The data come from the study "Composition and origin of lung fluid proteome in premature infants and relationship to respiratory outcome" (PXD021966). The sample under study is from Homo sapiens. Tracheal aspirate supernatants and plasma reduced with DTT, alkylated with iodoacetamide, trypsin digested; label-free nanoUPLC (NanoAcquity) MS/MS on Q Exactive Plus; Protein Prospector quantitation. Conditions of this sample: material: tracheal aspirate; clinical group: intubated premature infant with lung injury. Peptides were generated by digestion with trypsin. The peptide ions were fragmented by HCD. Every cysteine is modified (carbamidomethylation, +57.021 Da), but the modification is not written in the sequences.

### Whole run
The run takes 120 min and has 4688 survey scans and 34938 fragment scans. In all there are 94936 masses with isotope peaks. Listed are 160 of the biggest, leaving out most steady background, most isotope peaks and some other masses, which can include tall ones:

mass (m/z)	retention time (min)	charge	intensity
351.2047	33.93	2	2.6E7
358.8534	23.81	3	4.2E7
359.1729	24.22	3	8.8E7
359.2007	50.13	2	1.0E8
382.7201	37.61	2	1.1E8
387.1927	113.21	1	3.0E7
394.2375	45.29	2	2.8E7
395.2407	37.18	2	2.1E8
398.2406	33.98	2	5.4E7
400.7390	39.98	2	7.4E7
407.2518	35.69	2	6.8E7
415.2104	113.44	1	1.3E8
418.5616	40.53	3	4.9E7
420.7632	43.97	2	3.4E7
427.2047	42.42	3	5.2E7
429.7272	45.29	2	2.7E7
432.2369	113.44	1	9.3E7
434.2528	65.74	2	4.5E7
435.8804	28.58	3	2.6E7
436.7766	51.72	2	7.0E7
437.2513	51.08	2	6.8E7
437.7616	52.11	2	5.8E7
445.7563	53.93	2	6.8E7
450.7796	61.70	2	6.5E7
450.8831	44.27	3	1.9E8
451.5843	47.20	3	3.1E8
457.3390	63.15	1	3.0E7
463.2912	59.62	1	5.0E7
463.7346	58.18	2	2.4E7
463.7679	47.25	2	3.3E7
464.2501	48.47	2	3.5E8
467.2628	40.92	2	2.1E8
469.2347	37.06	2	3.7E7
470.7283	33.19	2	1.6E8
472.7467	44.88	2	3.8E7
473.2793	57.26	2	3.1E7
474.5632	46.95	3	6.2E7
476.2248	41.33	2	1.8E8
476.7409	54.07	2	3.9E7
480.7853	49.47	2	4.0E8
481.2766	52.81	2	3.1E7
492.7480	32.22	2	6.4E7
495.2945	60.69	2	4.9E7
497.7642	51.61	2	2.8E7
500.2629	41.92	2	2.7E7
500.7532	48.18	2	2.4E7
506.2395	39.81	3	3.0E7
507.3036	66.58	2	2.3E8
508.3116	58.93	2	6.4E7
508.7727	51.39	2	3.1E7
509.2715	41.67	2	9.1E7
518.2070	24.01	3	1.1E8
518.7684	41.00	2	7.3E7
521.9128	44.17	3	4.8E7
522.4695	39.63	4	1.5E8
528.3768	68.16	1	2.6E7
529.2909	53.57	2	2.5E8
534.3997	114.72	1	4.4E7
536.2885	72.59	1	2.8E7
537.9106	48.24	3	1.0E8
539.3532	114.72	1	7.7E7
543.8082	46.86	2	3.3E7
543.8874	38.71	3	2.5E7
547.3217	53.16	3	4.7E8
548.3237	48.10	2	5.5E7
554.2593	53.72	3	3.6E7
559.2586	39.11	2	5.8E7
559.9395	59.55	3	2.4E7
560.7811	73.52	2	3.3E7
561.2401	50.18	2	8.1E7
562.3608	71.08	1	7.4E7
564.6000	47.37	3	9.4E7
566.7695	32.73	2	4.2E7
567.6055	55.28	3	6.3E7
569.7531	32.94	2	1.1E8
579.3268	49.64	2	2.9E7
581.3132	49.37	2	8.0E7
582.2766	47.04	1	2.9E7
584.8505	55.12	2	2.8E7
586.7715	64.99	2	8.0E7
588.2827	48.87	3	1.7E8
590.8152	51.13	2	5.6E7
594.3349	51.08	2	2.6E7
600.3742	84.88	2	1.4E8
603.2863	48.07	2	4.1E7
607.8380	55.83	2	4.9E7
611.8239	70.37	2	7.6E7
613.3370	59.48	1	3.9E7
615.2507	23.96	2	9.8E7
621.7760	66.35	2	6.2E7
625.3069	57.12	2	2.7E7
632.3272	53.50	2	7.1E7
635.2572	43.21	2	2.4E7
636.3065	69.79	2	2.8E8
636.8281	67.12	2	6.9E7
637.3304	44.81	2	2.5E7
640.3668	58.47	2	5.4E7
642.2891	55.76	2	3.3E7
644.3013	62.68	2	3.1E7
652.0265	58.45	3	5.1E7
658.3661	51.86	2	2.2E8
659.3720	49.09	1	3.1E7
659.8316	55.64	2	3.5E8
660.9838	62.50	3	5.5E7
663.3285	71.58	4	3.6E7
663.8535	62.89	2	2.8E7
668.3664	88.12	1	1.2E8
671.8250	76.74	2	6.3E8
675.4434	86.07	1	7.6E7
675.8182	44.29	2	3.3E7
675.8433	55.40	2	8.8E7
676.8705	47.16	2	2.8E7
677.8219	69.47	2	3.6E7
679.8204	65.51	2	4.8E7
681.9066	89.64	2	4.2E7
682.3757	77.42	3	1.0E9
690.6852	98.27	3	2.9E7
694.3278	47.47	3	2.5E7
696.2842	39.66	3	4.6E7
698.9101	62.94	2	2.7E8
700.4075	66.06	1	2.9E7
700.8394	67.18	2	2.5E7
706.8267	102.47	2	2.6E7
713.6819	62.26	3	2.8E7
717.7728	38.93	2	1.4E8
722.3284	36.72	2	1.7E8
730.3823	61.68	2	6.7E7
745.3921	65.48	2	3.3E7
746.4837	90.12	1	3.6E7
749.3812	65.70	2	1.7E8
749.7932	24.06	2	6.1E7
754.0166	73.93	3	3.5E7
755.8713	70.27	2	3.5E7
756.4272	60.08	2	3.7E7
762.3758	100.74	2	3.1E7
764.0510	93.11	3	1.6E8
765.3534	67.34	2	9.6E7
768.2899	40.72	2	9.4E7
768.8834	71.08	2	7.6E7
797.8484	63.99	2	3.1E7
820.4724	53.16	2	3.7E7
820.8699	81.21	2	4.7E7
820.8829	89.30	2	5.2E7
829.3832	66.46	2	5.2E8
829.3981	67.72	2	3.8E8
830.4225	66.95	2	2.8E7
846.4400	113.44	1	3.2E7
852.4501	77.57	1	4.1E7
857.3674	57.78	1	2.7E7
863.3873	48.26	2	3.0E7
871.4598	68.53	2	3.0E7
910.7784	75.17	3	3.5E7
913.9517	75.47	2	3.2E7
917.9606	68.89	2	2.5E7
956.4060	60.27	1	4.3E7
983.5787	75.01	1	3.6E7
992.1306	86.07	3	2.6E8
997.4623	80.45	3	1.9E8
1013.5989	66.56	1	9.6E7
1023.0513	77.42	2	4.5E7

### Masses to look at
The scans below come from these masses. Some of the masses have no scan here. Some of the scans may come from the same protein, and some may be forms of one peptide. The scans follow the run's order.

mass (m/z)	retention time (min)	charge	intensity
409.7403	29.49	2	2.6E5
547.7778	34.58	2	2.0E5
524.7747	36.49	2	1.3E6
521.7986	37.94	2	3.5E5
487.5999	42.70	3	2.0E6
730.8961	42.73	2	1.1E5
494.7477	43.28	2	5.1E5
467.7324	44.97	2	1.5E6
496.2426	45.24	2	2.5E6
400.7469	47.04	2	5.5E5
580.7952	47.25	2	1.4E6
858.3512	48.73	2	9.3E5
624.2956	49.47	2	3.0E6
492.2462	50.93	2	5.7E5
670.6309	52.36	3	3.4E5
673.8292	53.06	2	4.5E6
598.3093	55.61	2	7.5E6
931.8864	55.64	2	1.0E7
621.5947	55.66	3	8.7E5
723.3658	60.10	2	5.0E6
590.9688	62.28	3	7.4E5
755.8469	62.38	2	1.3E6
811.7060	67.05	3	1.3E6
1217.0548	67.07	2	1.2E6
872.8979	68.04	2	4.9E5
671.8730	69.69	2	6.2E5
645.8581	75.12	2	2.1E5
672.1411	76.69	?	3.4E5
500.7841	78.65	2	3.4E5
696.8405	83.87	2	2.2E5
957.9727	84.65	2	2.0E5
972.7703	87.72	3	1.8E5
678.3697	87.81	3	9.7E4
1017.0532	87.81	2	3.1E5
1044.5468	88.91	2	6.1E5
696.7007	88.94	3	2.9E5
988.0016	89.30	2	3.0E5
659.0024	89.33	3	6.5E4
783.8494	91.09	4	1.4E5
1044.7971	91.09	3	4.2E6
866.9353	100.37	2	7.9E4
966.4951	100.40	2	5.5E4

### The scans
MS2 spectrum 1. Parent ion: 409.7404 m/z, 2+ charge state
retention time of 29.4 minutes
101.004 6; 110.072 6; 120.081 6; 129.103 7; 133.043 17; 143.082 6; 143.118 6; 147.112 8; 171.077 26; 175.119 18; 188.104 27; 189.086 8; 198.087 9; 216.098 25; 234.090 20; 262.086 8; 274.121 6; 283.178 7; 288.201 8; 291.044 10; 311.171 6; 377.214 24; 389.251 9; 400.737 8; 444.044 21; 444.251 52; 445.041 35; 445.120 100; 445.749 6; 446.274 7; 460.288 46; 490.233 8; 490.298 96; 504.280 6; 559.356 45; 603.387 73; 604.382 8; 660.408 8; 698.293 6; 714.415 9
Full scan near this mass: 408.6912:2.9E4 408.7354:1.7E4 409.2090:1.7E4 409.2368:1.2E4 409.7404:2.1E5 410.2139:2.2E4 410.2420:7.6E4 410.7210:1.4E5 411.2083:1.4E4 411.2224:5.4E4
Peptide call: TASVATLR (confidence 85%) / other (confidence 15%)
Annotated peaks: y1 = 175.119, y2 = 288.201, y3 = 389.251, y4 = 460.288, y5 = 559.356, precursor-H2O²⁺ = 400.737

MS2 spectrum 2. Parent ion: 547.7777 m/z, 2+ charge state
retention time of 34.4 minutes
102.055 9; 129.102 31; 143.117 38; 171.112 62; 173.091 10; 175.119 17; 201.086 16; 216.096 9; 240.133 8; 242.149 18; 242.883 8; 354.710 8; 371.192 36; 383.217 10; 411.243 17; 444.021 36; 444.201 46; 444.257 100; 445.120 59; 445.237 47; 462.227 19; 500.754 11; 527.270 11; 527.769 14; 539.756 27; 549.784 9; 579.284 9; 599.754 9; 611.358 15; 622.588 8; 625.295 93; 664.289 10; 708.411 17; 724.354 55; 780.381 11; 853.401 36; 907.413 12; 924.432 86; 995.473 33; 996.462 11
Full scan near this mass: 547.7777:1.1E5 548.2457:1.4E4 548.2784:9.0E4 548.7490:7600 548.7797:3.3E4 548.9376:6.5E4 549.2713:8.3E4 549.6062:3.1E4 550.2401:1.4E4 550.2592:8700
Peptide call: VAAEVYGTER (confidence 99%)
From: Lactotransferrin (LTF, P02788)
Annotated peaks: y1 = 175.119, y4 = 462.227, y5 = 625.295, y6 = 724.354, y7 = 853.401, y8 = 924.432, y9 = 995.473, b2 = 171.112, b3 = 242.149, b4 = 371.192, y8-NH3 = 907.413, a2 = 143.117, AE-CO internal = 173.091, AE internal = 201.086, immonium E = 102.055

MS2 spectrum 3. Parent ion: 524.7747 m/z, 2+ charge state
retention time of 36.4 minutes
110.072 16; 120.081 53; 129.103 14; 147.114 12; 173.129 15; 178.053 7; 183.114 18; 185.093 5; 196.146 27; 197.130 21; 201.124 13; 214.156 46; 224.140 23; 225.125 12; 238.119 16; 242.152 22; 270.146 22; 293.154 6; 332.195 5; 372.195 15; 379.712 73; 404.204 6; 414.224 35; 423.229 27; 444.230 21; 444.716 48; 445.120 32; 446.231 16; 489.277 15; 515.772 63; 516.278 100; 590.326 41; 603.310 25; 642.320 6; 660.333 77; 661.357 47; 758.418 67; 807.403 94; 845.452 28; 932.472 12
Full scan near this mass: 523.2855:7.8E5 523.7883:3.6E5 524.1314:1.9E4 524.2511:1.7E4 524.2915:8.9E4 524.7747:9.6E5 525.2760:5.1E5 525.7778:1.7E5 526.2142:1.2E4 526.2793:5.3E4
Peptide call: QLFGSPSGQK (confidence 99%)
From: Lactotransferrin (LTF, P02788)
Annotated peaks: y1 = 147.114, y3 = 332.195, y5 = 516.278, y6 = 603.310, y7 = 660.333, y8 = 807.403, y8²⁺ = 404.204, b2 = 242.152, y1-H2O = 129.103, y6-H2O²⁺ = 293.154, y7-H2O = 642.320, b2-H2O = 224.140, b2-NH3 = 225.125, b3-NH3 = 372.195, a2 = 214.156, precursor-H2O²⁺ = 515.772, SP internal = 185.093, immonium F = 120.081

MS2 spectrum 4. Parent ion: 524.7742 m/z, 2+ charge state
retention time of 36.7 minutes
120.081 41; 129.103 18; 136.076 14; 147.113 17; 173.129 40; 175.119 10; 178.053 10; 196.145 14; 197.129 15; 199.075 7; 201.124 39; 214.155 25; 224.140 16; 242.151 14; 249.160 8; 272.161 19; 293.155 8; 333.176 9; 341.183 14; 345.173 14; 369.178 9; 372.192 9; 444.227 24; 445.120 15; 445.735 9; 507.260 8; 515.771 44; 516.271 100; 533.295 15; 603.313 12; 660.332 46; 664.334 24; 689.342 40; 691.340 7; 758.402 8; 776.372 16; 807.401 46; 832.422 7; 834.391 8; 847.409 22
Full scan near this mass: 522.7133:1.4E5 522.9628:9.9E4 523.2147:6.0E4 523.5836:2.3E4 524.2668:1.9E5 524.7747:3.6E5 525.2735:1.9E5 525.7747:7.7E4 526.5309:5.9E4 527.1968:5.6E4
Same precursor as scan 3 and at about the same time. Shared peaks include that scan's b2, y1, y6, y7 and y8.
Peptide call: QLFGSPSGQK (confidence 99%)
From: Lactotransferrin (LTF, P02788)
Annotated peaks: y1 = 147.113, y6 = 603.313, y7 = 660.332, y8 = 807.401, b2 = 242.151, y1-H2O = 129.103, y6-H2O²⁺ = 293.155, b2-H2O = 224.140, b3-NH3 = 372.192, a2 = 214.155, precursor-H2O²⁺ = 515.771, immonium F = 120.081

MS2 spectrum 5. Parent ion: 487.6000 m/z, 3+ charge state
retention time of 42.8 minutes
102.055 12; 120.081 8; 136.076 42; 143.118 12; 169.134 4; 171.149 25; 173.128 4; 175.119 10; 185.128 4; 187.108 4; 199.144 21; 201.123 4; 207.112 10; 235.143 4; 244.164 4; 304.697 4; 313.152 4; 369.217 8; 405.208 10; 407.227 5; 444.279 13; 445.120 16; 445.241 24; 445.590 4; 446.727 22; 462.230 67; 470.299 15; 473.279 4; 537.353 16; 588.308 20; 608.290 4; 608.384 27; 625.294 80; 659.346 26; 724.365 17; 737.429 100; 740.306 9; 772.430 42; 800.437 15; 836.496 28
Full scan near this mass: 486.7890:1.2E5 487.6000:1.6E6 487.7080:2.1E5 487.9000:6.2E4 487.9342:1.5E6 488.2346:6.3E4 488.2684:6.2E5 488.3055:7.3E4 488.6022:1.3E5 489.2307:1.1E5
Compared with scan 2, this peptide measures about 366.24 Da heavier. Shared peaks include scan 2's y1, y4, y5 and y6. Shifted by that mass: scan 2's b2 to 537.353 (b5 here), b3 to 608.384 (b6 here), b4 to 737.429 (b7 here).
Peptide call: LRPVAAEVYGTER (confidence 99%)
From: Lactotransferrin (LTF, P02788)
Annotated peaks: y1 = 175.119, y3 = 405.208, y4 = 462.230, y5 = 625.294, y5²⁺ = 313.152, y6 = 724.365, b5 = 537.353, b6 = 608.384, b6²⁺ = 304.697, b7 = 737.429, b7²⁺ = 369.217, b8 = 836.496, immonium E = 102.055, immonium Y = 136.076

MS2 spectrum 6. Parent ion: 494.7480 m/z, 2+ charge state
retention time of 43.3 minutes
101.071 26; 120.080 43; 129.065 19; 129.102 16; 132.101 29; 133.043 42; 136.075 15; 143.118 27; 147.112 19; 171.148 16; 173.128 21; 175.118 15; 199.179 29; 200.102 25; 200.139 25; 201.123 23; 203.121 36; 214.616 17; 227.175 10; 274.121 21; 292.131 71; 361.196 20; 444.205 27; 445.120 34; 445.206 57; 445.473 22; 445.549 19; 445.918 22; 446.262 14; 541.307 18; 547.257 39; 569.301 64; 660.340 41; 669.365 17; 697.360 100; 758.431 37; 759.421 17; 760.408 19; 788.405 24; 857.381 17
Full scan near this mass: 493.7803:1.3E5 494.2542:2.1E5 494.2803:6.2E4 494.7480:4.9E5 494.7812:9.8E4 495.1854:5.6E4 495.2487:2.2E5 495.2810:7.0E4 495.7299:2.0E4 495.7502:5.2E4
Peptide call: RDSPIQCI (confidence 40%) / other (confidence 60%)
From: Lactotransferrin (LTF, P02788), if the peptide is right
Annotated peaks: y1 = 132.101, y2 = 292.131, b5 = 569.301, b6 = 697.360, b7 = 857.381, y2-H2O = 274.121, a5 = 541.307, a6 = 669.365, immonium Q = 101.071, immonium C(cam) = 133.043

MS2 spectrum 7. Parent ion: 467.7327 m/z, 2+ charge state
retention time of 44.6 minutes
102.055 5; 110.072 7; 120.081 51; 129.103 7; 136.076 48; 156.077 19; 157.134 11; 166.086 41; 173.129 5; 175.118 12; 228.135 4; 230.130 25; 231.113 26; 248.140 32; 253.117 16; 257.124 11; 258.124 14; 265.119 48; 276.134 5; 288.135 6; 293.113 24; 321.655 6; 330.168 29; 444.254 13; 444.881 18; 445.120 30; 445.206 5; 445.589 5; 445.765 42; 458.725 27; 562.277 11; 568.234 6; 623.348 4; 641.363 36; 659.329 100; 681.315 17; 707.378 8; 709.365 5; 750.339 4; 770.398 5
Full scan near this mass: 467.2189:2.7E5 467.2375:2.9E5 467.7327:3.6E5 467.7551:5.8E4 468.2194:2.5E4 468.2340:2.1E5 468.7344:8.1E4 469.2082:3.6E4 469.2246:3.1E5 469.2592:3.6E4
Peptide call: QFPNLCR (confidence 75%) / other (confidence 25%)
From: Lactotransferrin (LTF, P02788), if the peptide is right
Annotated peaks: y1 = 175.118, y4 = 562.277, y5 = 659.329, y5²⁺ = 330.168, b2 = 276.134, y5-NH3²⁺ = 321.655, b2-H2O = 258.124, a2 = 248.140, precursor-H2O²⁺ = 458.725, immonium F = 120.081

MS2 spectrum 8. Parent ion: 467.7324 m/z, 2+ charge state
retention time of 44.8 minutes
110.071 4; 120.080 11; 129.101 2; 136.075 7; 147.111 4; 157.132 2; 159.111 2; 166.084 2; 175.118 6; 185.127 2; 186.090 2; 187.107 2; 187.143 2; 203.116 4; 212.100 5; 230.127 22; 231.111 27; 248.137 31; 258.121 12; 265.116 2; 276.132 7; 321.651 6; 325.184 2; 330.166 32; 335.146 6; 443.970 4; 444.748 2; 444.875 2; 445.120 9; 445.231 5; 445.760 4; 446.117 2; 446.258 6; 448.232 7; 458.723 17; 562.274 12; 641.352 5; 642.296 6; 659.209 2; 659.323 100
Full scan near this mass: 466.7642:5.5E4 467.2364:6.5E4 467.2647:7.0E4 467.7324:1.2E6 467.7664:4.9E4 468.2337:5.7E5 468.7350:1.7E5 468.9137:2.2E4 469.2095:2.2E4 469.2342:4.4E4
Peptide call: QFPNLCR (confidence 99%)
From: Lactotransferrin (LTF, P02788)
Annotated peaks: y1 = 175.118, y2 = 335.146, y3 = 448.232, y4 = 562.274, y5 = 659.323, y5²⁺ = 330.166, b2 = 276.132, y5-NH3 = 642.296, y5-NH3²⁺ = 321.651, b2-H2O = 258.121, a2 = 248.137, precursor-H2O²⁺ = 458.723, PN internal = 212.100, PNL internal = 325.184, immonium F = 120.080

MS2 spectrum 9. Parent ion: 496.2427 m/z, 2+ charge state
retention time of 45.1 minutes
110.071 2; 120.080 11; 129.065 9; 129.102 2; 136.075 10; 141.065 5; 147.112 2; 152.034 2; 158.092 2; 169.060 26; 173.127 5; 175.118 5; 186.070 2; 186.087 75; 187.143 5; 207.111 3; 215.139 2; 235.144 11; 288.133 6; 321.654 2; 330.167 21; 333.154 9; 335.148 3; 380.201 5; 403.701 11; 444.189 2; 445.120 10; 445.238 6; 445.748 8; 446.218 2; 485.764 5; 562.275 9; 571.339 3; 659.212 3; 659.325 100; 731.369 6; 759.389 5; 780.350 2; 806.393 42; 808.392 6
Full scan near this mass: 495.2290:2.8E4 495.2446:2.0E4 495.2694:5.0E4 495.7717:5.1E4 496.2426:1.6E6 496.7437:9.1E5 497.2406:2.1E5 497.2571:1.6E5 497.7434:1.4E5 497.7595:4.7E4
Against scan 8, this peptide measures about 57.02 Da heavier. The peaks in common include that scan's y1, y2, y4, y5 and y5²⁺. Moved by the same mass: that scan's b2 to 333.154 (b3 here).
Peptide call: GQFPNLCR (confidence 99%)
From: Lactotransferrin (LTF, P02788)
Annotated peaks: y1 = 175.118, y2 = 335.148, y4 = 562.275, y5 = 659.325, y5²⁺ = 330.167, y6 = 806.393, y6²⁺ = 403.701, b2 = 186.087, b3 = 333.154, y5-NH3²⁺ = 321.654, b2-NH3 = 169.060, a2 = 158.092, immonium F = 120.080

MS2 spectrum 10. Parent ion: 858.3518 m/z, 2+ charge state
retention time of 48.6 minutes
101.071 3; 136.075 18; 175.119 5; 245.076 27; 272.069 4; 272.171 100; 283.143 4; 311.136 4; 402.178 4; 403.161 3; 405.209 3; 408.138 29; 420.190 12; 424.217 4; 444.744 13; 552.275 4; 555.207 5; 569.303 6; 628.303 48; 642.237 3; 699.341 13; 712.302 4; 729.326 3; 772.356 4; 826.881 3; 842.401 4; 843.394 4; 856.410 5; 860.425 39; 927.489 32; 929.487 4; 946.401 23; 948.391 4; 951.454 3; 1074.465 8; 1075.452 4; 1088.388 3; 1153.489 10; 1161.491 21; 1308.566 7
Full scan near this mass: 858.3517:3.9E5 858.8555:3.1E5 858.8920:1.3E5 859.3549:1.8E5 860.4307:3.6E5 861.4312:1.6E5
Peptide call: DEYFSQSCAPGSDPR (confidence 99%)
From: Lactotransferrin (LTF, P02788)
Annotated peaks: y1 = 175.119, y2 = 272.171, y6 = 628.303, y7 = 699.341, y9 = 946.401, y10 = 1074.465, y11 = 1161.491, y12 = 1308.566, b2 = 245.076, b3 = 408.138, b4 = 555.207, b5 = 642.237, b9 = 1088.388, YF-CO internal = 283.143, YF internal = 311.136, immonium Q = 101.071, immonium Y = 136.075

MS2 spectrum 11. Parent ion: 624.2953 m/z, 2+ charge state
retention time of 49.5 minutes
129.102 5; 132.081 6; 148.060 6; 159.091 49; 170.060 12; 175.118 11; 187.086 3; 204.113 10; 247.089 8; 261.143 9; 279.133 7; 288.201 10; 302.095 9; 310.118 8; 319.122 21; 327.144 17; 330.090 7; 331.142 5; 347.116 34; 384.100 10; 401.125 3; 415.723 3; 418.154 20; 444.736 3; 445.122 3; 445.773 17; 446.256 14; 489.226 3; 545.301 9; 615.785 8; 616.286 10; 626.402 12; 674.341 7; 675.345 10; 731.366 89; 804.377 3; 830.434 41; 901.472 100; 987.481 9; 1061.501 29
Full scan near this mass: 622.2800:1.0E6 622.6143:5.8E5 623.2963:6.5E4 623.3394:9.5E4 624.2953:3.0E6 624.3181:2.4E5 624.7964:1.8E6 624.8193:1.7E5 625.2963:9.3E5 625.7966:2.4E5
Peptide call: WCAVGEQELR (confidence 99%)
From: Lactotransferrin (LTF, P02788)
Annotated peaks: y1 = 175.118, y2 = 288.201, y4 = 545.301, y5 = 674.341, y6 = 731.366, y7 = 830.434, y7²⁺ = 415.723, y8 = 901.472, y9 = 1061.501, b2 = 347.116, b3 = 418.154, a2 = 319.122, precursor-NH3²⁺ = 615.785, CAV internal = 331.142, immonium W = 159.091, precursor-NH3²⁺ 13C = 616.286

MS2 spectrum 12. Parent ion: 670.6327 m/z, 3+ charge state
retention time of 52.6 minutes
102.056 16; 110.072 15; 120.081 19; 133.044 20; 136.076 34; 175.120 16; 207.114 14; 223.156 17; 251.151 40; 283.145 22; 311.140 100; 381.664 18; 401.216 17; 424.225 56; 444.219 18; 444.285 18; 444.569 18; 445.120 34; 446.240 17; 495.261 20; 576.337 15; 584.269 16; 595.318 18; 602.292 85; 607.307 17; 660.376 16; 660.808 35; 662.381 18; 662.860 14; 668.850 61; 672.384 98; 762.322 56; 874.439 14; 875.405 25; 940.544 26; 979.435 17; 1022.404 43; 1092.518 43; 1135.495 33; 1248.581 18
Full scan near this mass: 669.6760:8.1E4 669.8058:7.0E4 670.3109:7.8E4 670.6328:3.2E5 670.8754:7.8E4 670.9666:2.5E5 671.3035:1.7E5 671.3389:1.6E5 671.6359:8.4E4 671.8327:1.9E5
Peptide call: EAERDEYELLCPDNTR (confidence 90%)
From: Lactotransferrin (LTF, P02788)
Annotated peaks: y1 = 175.120, y5 = 602.292, y6 = 762.322, y6²⁺ = 381.664, y7 = 875.405, b8 = 1022.404, b9 = 1135.495, b10 = 1248.581, a1 = 102.056, immonium C(cam) = 133.044, immonium Y = 136.076

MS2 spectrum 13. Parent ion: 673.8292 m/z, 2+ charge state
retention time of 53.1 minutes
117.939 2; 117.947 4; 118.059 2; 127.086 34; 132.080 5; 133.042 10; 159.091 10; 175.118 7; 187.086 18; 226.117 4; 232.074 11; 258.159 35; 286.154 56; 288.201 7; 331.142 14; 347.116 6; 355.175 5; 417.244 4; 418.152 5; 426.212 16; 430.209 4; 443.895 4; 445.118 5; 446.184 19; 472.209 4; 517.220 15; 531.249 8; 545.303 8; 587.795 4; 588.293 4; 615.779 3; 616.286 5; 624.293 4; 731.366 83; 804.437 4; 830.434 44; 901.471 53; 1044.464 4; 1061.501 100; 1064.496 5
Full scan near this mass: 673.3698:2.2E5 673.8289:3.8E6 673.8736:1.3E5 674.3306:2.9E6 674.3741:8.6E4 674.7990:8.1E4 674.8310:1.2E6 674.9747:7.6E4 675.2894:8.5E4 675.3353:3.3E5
Against scan 11, this peptide measures about 99.07 Da heavier. The peaks in common include that scan's y1, y2, y4, y6, y7, y8 and y9. Moved by the same mass: that scan's b2 to 446.184 (b3 here), b3 to 517.220 (b4 here).
Peptide call: VWCAVGEQELR (confidence 99%)
From: Lactotransferrin (LTF, P02788)
Annotated peaks: y1 = 175.118, y2 = 288.201, y3 = 417.244, y4 = 545.303, y6 = 731.366, y7 = 830.434, y8 = 901.471, y9 = 1061.501, y9²⁺ = 531.249, y10²⁺ = 624.293, b2 = 286.154, b3 = 446.184, b4 = 517.220, b5 = 616.286, y9-NH3 = 1044.464, y10-NH3²⁺ = 615.779, a2 = 258.159, a5 = 588.293, CA internal = 232.074, CAV internal = 331.142, WC internal = 347.116, WCA internal = 418.152, immonium C(cam) = 133.042, immonium W = 159.091

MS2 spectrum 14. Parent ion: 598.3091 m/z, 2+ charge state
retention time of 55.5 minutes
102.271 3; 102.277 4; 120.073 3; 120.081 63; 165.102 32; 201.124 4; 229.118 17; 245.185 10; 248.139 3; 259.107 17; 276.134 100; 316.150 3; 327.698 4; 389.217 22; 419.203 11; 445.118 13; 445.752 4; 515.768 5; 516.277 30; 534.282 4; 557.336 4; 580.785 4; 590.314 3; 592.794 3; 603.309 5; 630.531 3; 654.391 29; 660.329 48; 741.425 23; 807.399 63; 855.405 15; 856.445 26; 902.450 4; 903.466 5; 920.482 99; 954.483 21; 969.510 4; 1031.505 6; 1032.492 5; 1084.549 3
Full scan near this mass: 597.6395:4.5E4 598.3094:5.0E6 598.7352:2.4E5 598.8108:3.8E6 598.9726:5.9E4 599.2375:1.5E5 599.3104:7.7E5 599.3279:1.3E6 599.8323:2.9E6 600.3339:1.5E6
Against scan 3, the neutral mass is about 147.07 Da heavier. Recurring here: scan 3's y5, y6, y7 and y8. Moved by the same mass: that scan's b2 to 389.217 (b3 here).
Peptide call: FQLFGSPSGQK (confidence 99%)
From: Lactotransferrin (LTF, P02788)
Annotated peaks: y5 = 516.277, y6 = 603.309, y7 = 660.329, y8 = 807.399, y9 = 920.482, b2 = 276.134, b3 = 389.217, y10-H2O²⁺ = 515.768, b2-NH3 = 259.107, a2 = 248.139, immonium F = 120.081

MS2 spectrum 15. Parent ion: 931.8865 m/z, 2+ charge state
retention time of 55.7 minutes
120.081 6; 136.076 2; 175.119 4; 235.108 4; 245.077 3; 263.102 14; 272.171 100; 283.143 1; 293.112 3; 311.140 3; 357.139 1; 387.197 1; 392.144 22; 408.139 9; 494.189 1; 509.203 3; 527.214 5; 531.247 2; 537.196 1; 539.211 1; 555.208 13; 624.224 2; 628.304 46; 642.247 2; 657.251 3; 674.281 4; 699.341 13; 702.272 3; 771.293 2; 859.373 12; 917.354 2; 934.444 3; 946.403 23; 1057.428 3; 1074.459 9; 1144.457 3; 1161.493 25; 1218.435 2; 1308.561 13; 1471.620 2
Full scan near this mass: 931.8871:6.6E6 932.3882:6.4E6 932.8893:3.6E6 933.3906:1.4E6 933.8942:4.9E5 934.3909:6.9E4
Relative to scan 10, the neutral mass is about 147.07 Da heavier. Recurring here: that scan's y1, y2, y6, y7, y9, y10, y11 and y12. Moved by the same mass: scan 10's b2 to 392.144 (b3 here), b3 to 555.208 (b4 here), b4 to 702.272 (b5 here).
Peptide call: FDEYFSQSCAPGSDPR (confidence 99%)
From: Lactotransferrin (LTF, P02788)
Annotated peaks: y1 = 175.119, y2 = 272.171, y3 = 387.197, y5 = 531.247, y6 = 628.304, y7 = 699.341, y8 = 859.373, y9 = 946.403, y10 = 1074.459, y11 = 1161.493, y12 = 1308.561, y13 = 1471.620, b2 = 263.102, b3 = 392.144, b4 = 555.208, b5 = 702.272, y10-NH3 = 1057.428, y11-NH3 = 1144.457, b4-H2O = 537.196, b6-H2O = 771.293, b10-NH3 = 1218.435, a2 = 235.108, a4 = 527.214, a5 = 674.281, DE internal = 245.077, YF-CO internal = 283.143, EY internal = 293.112, YF internal = 311.140, PGSD internal = 357.139, DEY internal = 408.139, immonium F = 120.081, immonium Y = 136.076

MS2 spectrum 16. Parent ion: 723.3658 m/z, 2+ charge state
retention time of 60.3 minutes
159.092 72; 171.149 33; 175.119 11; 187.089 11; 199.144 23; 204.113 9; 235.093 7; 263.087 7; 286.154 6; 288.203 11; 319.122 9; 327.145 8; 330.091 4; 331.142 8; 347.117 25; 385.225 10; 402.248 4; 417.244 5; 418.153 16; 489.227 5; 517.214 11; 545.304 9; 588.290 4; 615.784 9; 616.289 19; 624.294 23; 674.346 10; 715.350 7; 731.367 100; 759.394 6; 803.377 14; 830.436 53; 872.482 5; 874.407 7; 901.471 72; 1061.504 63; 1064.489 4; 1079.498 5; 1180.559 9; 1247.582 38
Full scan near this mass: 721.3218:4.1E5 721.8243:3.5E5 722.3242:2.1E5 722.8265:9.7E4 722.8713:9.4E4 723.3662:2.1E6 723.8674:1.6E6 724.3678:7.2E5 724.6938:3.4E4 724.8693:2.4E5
Compared with scan 13, this peptide measures about 99.07 Da heavier. Shared peaks include that scan's y2, y3, y4, y6, y7, y8, y9 and y10²⁺. Shifted by that mass: scan 13's b2 to 385.225 (b3 here), b4 to 616.289 (b5 here).
Peptide call: VVWCAVGEQELR (confidence 99%)
From: Lactotransferrin (LTF, P02788)
Annotated peaks: y1 = 175.119, y2 = 288.203, y3 = 417.244, y4 = 545.304, y5 = 674.346, y6 = 731.367, y7 = 830.436, y8 = 901.471, y9 = 1061.504, y10 = 1247.582, y10²⁺ = 624.294, b2 = 199.144, b3 = 385.225, b5 = 616.289, y10-NH3²⁺ = 615.784, a2 = 171.149, VW internal = 286.154, WC-CO internal = 319.122, CAV internal = 331.142, WC internal = 347.117, WCA internal = 418.153, immonium W = 159.092

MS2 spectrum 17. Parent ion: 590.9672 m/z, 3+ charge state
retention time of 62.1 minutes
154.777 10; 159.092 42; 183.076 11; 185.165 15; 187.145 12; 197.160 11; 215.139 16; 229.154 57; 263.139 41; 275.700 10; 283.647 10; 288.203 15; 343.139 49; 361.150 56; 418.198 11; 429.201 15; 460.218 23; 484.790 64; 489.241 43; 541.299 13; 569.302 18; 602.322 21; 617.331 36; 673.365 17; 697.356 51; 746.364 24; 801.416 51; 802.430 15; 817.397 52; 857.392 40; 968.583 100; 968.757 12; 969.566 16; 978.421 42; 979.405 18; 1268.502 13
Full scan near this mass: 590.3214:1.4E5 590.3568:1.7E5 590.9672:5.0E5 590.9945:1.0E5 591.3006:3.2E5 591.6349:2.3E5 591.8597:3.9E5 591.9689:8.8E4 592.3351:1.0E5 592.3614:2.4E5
Peptide call: RDSPIQCIQAIAENR (confidence 99%)
From: Lactotransferrin (LTF, P02788)
Annotated peaks: y3 = 418.198, y4 = 489.241, y5 = 602.322, y6 = 673.365, y7 = 801.416, b5 = 569.302, b6 = 697.356, b7 = 857.392, b7²⁺ = 429.201

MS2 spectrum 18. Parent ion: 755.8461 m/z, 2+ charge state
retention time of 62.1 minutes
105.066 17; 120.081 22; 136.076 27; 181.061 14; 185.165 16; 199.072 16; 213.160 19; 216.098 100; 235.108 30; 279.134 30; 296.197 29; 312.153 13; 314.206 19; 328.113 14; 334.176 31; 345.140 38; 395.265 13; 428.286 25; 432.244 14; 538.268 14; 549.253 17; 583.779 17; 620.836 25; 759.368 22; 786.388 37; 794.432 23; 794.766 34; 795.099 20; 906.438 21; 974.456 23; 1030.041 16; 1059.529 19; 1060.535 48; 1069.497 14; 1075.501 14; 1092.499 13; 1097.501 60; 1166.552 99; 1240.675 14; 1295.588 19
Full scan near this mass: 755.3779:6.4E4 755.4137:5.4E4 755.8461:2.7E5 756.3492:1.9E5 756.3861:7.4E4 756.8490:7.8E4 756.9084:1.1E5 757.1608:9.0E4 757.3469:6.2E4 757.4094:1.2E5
Peptide call: SQEPYFSYSGAFK (confidence 90%)
From: Lactotransferrin (LTF, P02788)
Annotated peaks: y7 = 759.368, y8 = 906.438, y9 = 1069.497, y10 = 1166.552, y10²⁺ = 583.779, y11 = 1295.588, b2 = 216.098, b3 = 345.140, b2-NH3 = 199.072, b3-NH3 = 328.113, immonium F = 120.081, immonium Y = 136.076

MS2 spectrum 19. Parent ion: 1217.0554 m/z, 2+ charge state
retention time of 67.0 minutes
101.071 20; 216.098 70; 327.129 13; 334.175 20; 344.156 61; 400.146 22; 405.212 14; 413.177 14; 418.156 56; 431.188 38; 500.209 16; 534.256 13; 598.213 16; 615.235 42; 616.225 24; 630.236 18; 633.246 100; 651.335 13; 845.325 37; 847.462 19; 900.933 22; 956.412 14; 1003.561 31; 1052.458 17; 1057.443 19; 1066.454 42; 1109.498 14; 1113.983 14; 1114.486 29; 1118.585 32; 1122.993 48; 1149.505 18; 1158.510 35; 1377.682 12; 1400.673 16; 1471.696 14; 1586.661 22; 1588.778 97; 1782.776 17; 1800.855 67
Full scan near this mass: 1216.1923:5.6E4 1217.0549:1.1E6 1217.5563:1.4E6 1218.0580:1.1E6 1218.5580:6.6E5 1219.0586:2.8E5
Peptide call: SQQSSDPDPNCVDRPVEGYLAV (confidence 99%)
From: Lactotransferrin (LTF, P02788)
Annotated peaks: y6 = 651.335, y8 = 847.462, y9 = 1003.561, y10 = 1118.585, y12 = 1377.682, y14 = 1588.778, y16 = 1800.855, y16²⁺ = 900.933, y20²⁺ = 1109.498, b2 = 216.098, b3 = 344.156, b4 = 431.188, b6 = 633.246, b8 = 845.325, b14 = 1586.661, b16 = 1782.776, b17²⁺ = 956.412, b19²⁺ = 1066.454, b20²⁺ = 1122.993, b21²⁺ = 1158.510, b3-NH3 = 327.129, b4-H2O = 413.177, b5-H2O = 500.209, b6-H2O = 615.235, b6-NH3 = 616.225, b19-H2O²⁺ = 1057.443, b20-H2O²⁺ = 1113.983, b20-NH3²⁺ = 1114.486, b21-H2O²⁺ = 1149.505, GYL internal = 334.175, GYLA internal = 405.212, QSSD internal = 418.156, immonium Q = 101.071

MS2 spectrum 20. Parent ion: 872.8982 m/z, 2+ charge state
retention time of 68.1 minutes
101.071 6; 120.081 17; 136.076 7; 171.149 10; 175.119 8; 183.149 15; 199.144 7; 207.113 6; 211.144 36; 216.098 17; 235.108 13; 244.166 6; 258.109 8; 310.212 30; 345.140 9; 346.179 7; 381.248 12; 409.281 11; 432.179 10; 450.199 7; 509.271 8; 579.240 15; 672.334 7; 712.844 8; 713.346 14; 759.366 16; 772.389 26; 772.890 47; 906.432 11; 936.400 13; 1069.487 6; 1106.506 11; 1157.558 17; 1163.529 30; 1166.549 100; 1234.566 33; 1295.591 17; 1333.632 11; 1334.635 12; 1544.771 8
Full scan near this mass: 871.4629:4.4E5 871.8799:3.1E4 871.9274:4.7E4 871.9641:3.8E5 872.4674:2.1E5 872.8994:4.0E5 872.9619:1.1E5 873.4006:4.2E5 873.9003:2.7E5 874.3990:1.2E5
Compared with scan 18, this peptide measures about 234.10 Da heavier. Shared peaks include that scan's y7, y8, y9, y10 and y11. Shifted by that mass: that scan's b2 to 450.199 (b4 here), b3 to 579.240 (b5 here).
Peptide call: FSSQEPYFSYSGAFK (confidence 99%)
From: Lactotransferrin (LTF, P02788)
Annotated peaks: y5 = 509.271, y6 = 672.334, y7 = 759.366, y8 = 906.432, y9 = 1069.487, y10 = 1166.549, y11 = 1295.591, b2 = 235.108, b4 = 450.199, b5 = 579.240, a2 = 207.113, SGA internal = 216.098, SQE internal = 345.140, immonium Q = 101.071, immonium F = 120.081, immonium Y = 136.076

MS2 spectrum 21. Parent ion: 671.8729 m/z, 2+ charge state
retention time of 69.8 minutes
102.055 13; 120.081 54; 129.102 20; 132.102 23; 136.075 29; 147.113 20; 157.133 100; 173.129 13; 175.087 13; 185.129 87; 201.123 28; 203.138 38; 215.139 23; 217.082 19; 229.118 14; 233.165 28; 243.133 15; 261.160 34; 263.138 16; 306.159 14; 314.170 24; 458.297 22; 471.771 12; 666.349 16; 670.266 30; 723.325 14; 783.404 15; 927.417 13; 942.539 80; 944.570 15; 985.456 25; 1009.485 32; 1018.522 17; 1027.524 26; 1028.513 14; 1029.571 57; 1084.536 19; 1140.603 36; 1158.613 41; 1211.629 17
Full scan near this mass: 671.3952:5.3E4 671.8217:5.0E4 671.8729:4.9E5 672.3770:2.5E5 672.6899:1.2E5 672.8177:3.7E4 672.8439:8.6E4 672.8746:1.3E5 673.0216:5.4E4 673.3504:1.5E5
Peptide call: ALESPERPFLAI (confidence 99%)
From: Phosphoglycerate kinase 1 (PGK1, P00558)
Annotated peaks: y1 = 132.102, y2 = 203.138, y8 = 942.539, y8²⁺ = 471.771, y9 = 1029.571, y10 = 1158.613, b2 = 185.129, b3 = 314.170, b7 = 783.404, b9 = 1027.524, b10 = 1140.603, b11 = 1211.629, a2 = 157.133, LE-CO internal = 215.139, ES internal = 217.082, FL-CO internal = 233.165, LE internal = 243.133, FL internal = 261.160, immonium E = 102.055, immonium F = 120.081

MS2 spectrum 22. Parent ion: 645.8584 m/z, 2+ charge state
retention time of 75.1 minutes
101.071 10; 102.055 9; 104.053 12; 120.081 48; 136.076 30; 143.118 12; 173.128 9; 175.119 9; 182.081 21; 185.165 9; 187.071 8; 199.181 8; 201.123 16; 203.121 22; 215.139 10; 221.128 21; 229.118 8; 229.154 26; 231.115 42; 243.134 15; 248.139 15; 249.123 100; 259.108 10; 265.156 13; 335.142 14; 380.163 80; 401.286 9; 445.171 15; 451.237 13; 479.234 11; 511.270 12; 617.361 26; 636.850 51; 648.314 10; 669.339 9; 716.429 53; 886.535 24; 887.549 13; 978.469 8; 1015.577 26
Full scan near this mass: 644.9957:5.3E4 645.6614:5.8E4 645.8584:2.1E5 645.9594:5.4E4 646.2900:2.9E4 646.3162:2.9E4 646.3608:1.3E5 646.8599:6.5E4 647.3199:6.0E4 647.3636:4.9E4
Peptide call: QFEGIVTDLIR (confidence 99%)
From: Stress-70 protein, mitochondrial (HSPA9, P38646)
Annotated peaks: y1 = 175.119, y3 = 401.286, y5 = 617.361, y6 = 716.429, y8 = 886.535, y9 = 1015.577, b2-NH3 = 259.108, b4-NH3 = 445.171, a1 = 101.071, a2 = 248.139, precursor-H2O²⁺ = 636.850, immonium E = 102.055, immonium F = 120.081

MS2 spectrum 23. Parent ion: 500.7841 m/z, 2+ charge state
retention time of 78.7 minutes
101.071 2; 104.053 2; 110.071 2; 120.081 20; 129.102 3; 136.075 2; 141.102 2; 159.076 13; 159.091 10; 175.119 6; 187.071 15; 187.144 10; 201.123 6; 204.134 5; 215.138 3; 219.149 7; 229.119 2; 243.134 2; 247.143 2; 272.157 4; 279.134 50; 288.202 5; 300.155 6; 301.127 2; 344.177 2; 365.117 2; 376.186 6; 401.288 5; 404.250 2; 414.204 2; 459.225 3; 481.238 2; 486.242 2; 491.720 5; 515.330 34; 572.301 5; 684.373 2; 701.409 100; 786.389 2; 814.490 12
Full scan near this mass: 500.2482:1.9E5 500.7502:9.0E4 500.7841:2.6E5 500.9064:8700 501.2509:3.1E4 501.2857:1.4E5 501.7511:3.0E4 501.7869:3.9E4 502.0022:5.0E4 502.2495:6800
Peptide call: DAIWNLLR (confidence 99%)
From: Lactotransferrin (LTF, P02788)
Annotated peaks: y1 = 175.119, y2 = 288.202, y3 = 401.288, y4 = 515.330, y5 = 701.409, y6 = 814.490, b2 = 187.071, b3 = 300.155, a2 = 159.076, a3 = 272.157, WN internal = 301.127, immonium W = 159.091

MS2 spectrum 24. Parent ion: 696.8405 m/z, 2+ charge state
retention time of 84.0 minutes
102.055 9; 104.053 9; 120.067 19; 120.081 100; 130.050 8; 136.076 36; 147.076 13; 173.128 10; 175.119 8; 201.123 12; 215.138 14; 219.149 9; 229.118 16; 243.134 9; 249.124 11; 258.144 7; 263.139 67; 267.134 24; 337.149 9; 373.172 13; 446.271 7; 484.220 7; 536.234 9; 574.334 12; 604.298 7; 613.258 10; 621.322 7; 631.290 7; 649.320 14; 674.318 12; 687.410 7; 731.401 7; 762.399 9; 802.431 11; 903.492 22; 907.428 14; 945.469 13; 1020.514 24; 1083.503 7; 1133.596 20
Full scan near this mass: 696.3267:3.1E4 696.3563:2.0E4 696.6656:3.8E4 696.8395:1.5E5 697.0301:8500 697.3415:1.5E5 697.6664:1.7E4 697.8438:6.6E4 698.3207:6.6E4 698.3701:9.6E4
Peptide call: IDSGLYLGSGYFT (confidence 99%)
From: Lactotransferrin (LTF, P02788)
Annotated peaks: y1 = 120.067, y2 = 267.134, y8 = 907.428, y9 = 1020.514, b2 = 229.118, b4 = 373.172, b6 = 649.320, b7 = 762.399, y1-H2O = 102.055, y2-H2O = 249.124, y6-H2O = 613.258, b10-H2O = 945.469, a2 = 201.123, a6 = 621.322, SGL internal = 258.144, immonium F = 120.081, immonium Y = 136.076

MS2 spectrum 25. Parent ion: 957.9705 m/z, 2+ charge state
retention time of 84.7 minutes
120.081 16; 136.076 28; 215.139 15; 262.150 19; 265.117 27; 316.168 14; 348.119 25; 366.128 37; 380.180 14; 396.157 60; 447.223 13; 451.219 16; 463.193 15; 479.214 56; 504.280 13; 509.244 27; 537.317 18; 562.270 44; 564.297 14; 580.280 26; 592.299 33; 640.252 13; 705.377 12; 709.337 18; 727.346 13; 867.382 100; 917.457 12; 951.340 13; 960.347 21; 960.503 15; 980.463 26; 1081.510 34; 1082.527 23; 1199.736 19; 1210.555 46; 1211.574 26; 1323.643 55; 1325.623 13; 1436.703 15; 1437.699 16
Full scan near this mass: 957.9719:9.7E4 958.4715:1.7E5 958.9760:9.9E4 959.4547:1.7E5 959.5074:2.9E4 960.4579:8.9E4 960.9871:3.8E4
Peptide call: DSYLILETLPTEYDSR (confidence 99%)
From: 26S proteasome regulatory subunit 6A (PSMC3, P17980)
Annotated peaks: y2 = 262.150, y7 = 867.382, y8 = 980.463, y9 = 1081.510, y10 = 1210.555, y11 = 1323.643, y12 = 1436.703, b3 = 366.128, b4 = 479.214, b5 = 592.299, b6 = 705.377, b3-H2O = 348.119, b8-H2O = 917.457, a4 = 451.219, a5 = 564.297, TL internal = 215.139, immonium Y = 136.076, y12 13C = 1437.699

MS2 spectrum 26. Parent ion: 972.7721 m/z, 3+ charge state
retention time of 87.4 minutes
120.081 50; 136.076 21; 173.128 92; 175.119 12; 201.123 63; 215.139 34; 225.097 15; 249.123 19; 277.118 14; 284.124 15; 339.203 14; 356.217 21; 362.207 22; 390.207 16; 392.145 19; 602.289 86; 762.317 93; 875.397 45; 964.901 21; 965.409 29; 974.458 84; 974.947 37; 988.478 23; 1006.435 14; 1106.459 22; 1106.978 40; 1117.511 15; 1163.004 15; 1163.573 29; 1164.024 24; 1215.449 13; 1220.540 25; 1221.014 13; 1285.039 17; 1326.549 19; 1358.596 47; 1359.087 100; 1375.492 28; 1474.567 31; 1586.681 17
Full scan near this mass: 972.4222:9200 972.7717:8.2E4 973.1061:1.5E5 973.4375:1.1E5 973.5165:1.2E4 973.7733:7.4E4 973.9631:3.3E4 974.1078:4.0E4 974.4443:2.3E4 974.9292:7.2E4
Compared with scan 12, the neutral mass is about 906.42 Da heavier. Recurring here: scan 12's y1, y5, y6 and y7.
Peptide call: TVFEDLSDEAERDEYELLCPDNTR (confidence 99%)
From: Lactotransferrin (LTF, P02788)
Annotated peaks: y1 = 175.119, y3 = 390.207, y5 = 602.289, y6 = 762.317, y7 = 875.397, y8 = 988.478, y9 = 1117.511, y18²⁺ = 1106.459, y19²⁺ = 1163.004, y20²⁺ = 1220.540, y21²⁺ = 1285.039, y22²⁺ = 1358.596, b2 = 201.123, b16²⁺ = 964.901, a2 = 173.128, FE-CO internal = 249.123, FE internal = 277.118, ELL internal = 356.217, FED internal = 392.145, immonium F = 120.081, immonium Y = 136.076, b16²⁺ 13C = 965.409, y22²⁺ 13C = 1359.087

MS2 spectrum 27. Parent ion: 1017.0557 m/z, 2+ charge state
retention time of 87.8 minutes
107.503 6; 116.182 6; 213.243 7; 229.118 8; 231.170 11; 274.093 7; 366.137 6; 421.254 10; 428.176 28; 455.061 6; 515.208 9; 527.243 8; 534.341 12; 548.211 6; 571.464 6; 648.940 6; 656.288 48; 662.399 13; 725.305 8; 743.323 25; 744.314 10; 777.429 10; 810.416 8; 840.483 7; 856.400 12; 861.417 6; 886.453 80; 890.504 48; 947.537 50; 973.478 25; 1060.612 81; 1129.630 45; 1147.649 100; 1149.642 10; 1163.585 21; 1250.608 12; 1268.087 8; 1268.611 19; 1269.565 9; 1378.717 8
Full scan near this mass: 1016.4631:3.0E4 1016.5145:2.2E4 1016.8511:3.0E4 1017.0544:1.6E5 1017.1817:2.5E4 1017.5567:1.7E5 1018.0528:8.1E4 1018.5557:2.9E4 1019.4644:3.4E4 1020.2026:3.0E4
Peptide call: VHAILQDLGLSPGASDVELV (confidence 90%)
From: Hexokinase-3 (HK3, P52790)
Annotated peaks: y2 = 231.170, y9 = 886.453, y10 = 973.478, b4 = 421.254, b5 = 534.341, b6 = 662.399, b7 = 777.429, b8 = 890.504, b9 = 947.537, b10 = 1060.612, b11 = 1147.649, b11-H2O = 1129.630, DL internal = 229.118, PGASD internal = 428.176, PGASDV internal = 527.243

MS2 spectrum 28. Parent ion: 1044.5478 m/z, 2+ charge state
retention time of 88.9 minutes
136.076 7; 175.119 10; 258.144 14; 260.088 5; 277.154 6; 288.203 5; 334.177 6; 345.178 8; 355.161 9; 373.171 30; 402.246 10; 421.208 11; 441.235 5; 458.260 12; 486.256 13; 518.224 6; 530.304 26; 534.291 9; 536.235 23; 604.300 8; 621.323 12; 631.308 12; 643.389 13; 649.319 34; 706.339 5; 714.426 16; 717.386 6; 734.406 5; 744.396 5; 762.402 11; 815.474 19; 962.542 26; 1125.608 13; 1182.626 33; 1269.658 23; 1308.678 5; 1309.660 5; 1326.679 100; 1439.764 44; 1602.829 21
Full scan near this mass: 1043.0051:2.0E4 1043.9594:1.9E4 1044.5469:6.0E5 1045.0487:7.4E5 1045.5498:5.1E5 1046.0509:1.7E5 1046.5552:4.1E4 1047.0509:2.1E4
Compared with scan 24, this peptide measures about 695.41 Da heavier. The peaks in common include scan 24's b4, b6 and b7. Shifted by that mass: that scan's y1 to 815.474 (y7 here), y2 to 962.542 (y8 here), y8 to 1602.829 (y14 here).
Peptide call: IDSGLYLGSGYFTAIQNLR (confidence 99%)
From: Lactotransferrin (LTF, P02788)
Annotated peaks: y1 = 175.119, y2 = 288.203, y3 = 402.246, y4 = 530.304, y5 = 643.389, y6 = 714.426, y7 = 815.474, y8 = 962.542, y9 = 1125.608, y10 = 1182.626, y11 = 1269.658, y12 = 1326.679, y13 = 1439.764, y14 = 1602.829, b4 = 373.171, b5 = 486.256, b6 = 649.319, b7 = 762.402, y12-H2O = 1308.678, y12-NH3 = 1309.660, b4-H2O = 355.161, b6-H2O = 631.308, b7-H2O = 744.396, a4 = 345.178, a5 = 458.260, a6 = 621.323, a7 = 734.406, SGL internal = 258.144, DSG internal = 260.088, LY internal = 277.154, GLY internal = 334.177, SGLY internal = 421.208, immonium Y = 136.076

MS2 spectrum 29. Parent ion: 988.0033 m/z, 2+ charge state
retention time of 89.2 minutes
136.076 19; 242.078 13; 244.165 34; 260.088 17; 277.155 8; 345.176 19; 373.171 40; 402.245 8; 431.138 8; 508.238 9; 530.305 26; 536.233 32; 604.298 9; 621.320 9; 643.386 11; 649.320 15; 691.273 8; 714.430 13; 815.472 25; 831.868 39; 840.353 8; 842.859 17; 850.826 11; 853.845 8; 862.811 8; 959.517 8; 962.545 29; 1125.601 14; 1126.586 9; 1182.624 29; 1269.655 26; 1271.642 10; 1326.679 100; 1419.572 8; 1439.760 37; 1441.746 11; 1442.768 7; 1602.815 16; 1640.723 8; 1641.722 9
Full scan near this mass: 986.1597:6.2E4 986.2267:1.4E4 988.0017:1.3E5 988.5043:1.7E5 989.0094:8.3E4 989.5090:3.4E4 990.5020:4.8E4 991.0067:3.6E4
Against scan 28, this peptide measures about 113.09 Da lighter. The peaks in common include scan 28's y7, y8, y9, y10, y11, y12, y13 and y14. Shifted by that mass: scan 28's b4 to 260.088 (b3 here), b5 to 373.171 (b4 here), b6 to 536.233 (b5 here), b7 to 649.320 (b6 here).
Peptide call: DSGLYLGSGYFTAIQNLR (confidence 99%)
From: Lactotransferrin (LTF, P02788)
Annotated peaks: y3 = 402.245, y4 = 530.305, y5 = 643.386, y6 = 714.430, y7 = 815.472, y8 = 962.545, y9 = 1125.601, y10 = 1182.624, y11 = 1269.655, y12 = 1326.679, y13 = 1439.760, y14 = 1602.815, b3 = 260.088, b4 = 373.171, b5 = 536.233, b6 = 649.320, b3-H2O = 242.078, a4 = 345.176, a5 = 508.238, a6 = 621.320, LY internal = 277.155, immonium Y = 136.076

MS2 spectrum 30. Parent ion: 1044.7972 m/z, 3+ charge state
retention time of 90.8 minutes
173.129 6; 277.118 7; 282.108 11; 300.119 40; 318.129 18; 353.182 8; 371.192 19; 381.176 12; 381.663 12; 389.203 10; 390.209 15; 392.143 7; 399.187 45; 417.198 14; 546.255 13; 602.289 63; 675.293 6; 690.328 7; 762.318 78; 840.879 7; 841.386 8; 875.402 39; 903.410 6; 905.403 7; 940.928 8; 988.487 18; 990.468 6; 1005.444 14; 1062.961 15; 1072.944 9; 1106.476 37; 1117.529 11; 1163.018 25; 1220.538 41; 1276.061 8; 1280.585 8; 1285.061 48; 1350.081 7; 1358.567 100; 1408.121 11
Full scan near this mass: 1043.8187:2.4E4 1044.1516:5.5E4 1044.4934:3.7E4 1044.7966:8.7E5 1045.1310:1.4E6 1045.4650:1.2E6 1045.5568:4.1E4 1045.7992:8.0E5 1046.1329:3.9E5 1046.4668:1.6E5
Against scan 26, this peptide measures about 216.08 Da heavier. Recurring here: scan 26's y6, y7, y8, y9, y18²⁺, y19²⁺, y20²⁺ and y21²⁺. Shifted by that mass, divided by the ion's charge: that scan's b2 to 417.198 (b4 here), b16²⁺ to 1072.944 (b18²⁺ here).
Peptide call: ESTVFEDLSDEAERDEYELLCPDNTR (confidence 99%)
From: Lactotransferrin (LTF, P02788)
Annotated peaks: y3 = 390.209, y5 = 602.289, y6 = 762.318, y6²⁺ = 381.663, y7 = 875.402, y8 = 988.487, y9 = 1117.529, y10 = 1280.585, y13²⁺ = 840.879, y14²⁺ = 905.403, y15²⁺ = 940.928, y16²⁺ = 1005.444, y17²⁺ = 1062.961, y18²⁺ = 1106.476, y19²⁺ = 1163.018, y20²⁺ = 1220.538, y21²⁺ = 1285.061, y23²⁺ = 1408.121, b3 = 318.129, b4 = 417.198, b18²⁺ = 1072.944, y22-NH3²⁺ = 1350.081, b3-H2O = 300.119, b4-H2O = 399.187, b5-H2O = 546.255, b6-H2O = 675.293, b8-H2O = 903.410, a4 = 389.203, FE internal = 277.118, FED internal = 392.143, y13²⁺ 13C = 841.386

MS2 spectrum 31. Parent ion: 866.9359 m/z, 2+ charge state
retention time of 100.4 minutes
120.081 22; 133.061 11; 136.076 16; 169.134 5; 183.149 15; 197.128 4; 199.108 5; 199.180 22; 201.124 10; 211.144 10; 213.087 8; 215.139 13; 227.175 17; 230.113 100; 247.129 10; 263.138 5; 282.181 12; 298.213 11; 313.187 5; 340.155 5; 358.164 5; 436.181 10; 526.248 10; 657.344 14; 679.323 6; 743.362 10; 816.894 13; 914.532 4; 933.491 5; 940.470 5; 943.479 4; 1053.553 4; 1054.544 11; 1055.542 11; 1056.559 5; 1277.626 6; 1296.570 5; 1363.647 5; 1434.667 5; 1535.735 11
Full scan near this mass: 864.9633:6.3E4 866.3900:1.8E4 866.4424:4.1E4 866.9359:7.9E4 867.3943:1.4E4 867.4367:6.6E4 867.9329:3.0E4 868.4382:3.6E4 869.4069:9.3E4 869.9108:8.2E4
Peptide call: TMLELLNQLDGFQPN (confidence 80%) / other (confidence 20%)
From: 26S proteasome regulatory subunit 6A (PSMC3, P17980), if the peptide is right
Annotated peaks: y1 = 133.061, y2 = 230.113, b8 = 943.479, b9 = 1056.559, y2-NH3 = 213.087, immonium F = 120.081

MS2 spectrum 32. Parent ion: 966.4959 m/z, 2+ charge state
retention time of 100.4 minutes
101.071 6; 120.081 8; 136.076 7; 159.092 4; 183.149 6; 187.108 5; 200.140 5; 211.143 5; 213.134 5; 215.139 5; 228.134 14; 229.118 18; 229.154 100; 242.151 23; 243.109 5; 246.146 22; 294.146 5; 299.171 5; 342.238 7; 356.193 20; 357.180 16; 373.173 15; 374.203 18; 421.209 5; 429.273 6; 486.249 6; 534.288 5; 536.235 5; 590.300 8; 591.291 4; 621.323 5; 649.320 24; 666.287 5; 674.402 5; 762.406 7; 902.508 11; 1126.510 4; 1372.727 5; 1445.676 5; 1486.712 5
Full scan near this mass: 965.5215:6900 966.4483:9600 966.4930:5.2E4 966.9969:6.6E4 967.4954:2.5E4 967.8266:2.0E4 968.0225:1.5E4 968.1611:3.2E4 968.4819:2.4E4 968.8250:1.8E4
Relative to scan 28, this peptide measures about 156.10 Da lighter. Shared peaks include scan 28's b4, b5, b6 and b7. Shifted by that mass: that scan's y3 to 246.146 (y2 here), y4 to 374.203 (y3 here).
Peptide call: IDSGLYLGSGYFTAIQNL (confidence 90%)
From: Lactotransferrin (LTF, P02788)
Annotated peaks: y2 = 246.146, y3 = 374.203, b2 = 229.118, b4 = 373.173, b5 = 486.249, b6 = 649.320, b7 = 762.406, b14 = 1445.676, y2-H2O = 228.134, y3-H2O = 356.193, y3-NH3 = 357.180, a6 = 621.323, SGLY internal = 421.209, immonium Q = 101.071, immonium F = 120.081, immonium Y = 136.076

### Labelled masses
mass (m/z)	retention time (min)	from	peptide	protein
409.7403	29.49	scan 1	TASVATLR	-
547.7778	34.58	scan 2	VAAEVYGTER	LTF
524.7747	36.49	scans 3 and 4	QLFGSPSGQK	LTF
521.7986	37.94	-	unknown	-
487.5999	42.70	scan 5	LRPVAAEVYGTER	LTF
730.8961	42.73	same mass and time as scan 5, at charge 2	LRPVAAEVYGTER	LTF
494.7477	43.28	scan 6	RDSPIQCI (only a guess)	LTF, if the peptide is right
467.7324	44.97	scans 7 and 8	QFPNLCR	LTF
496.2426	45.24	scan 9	GQFPNLCR	LTF
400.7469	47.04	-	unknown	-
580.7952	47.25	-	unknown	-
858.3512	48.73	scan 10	DEYFSQSCAPGSDPR	LTF
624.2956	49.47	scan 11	WCAVGEQELR	LTF
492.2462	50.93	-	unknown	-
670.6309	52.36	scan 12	EAERDEYELLCPDNTR	LTF
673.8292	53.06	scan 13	VWCAVGEQELR	LTF
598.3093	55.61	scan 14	FQLFGSPSGQK	LTF
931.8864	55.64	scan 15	FDEYFSQSCAPGSDPR	LTF
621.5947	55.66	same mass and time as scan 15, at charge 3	FDEYFSQSCAPGSDPR	LTF
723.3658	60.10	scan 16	VVWCAVGEQELR	LTF
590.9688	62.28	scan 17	RDSPIQCIQAIAENR	LTF
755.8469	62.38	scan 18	SQEPYFSYSGAFK	LTF
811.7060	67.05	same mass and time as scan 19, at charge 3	SQQSSDPDPNCVDRPVEGYLAV	LTF
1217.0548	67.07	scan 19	SQQSSDPDPNCVDRPVEGYLAV	LTF
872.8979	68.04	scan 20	FSSQEPYFSYSGAFK	LTF
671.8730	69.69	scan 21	ALESPERPFLAI	PGK1
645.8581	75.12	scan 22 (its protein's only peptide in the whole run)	QFEGIVTDLIR	HSPA9 (rests on one peptide)
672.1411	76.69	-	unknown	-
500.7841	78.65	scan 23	DAIWNLLR	LTF
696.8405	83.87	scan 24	IDSGLYLGSGYFT	LTF
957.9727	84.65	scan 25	DSYLILETLPTEYDSR	PSMC3
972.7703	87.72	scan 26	TVFEDLSDEAERDEYELLCPDNTR	LTF
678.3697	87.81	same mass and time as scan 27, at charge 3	VHAILQDLGLSPGASDVELV	HK3
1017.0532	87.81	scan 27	VHAILQDLGLSPGASDVELV	HK3
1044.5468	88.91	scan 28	IDSGLYLGSGYFTAIQNLR	LTF
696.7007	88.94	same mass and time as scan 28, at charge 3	IDSGLYLGSGYFTAIQNLR	LTF
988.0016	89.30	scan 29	DSGLYLGSGYFTAIQNLR	LTF
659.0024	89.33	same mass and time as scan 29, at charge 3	DSGLYLGSGYFTAIQNLR	LTF
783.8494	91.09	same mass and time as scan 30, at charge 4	ESTVFEDLSDEAERDEYELLCPDNTR	LTF
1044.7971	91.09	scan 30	ESTVFEDLSDEAERDEYELLCPDNTR	LTF
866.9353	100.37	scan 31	TMLELLNQLDGFQPN (uncertain)	PSMC3, if the peptide is right
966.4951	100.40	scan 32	IDSGLYLGSGYFTAIQNL	LTF

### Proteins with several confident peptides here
- Scans 2, 3, 4, 5, 8, 9, 10, 11, 12, 13, 14, 15, 16, 17, 18, 19, 20, 23, 24, 26, 28, 29, 30 and 32: 23 peptides of Lactotransferrin (LTF, P02788). These scans cover residues 58-72, 93-105, 183-190, 202-216, 230-255, 284-291, 305-315, 333-351, 364-375, 436-457 and 504-519 of its 710 residues. Scans 6 and 7 may belong here too.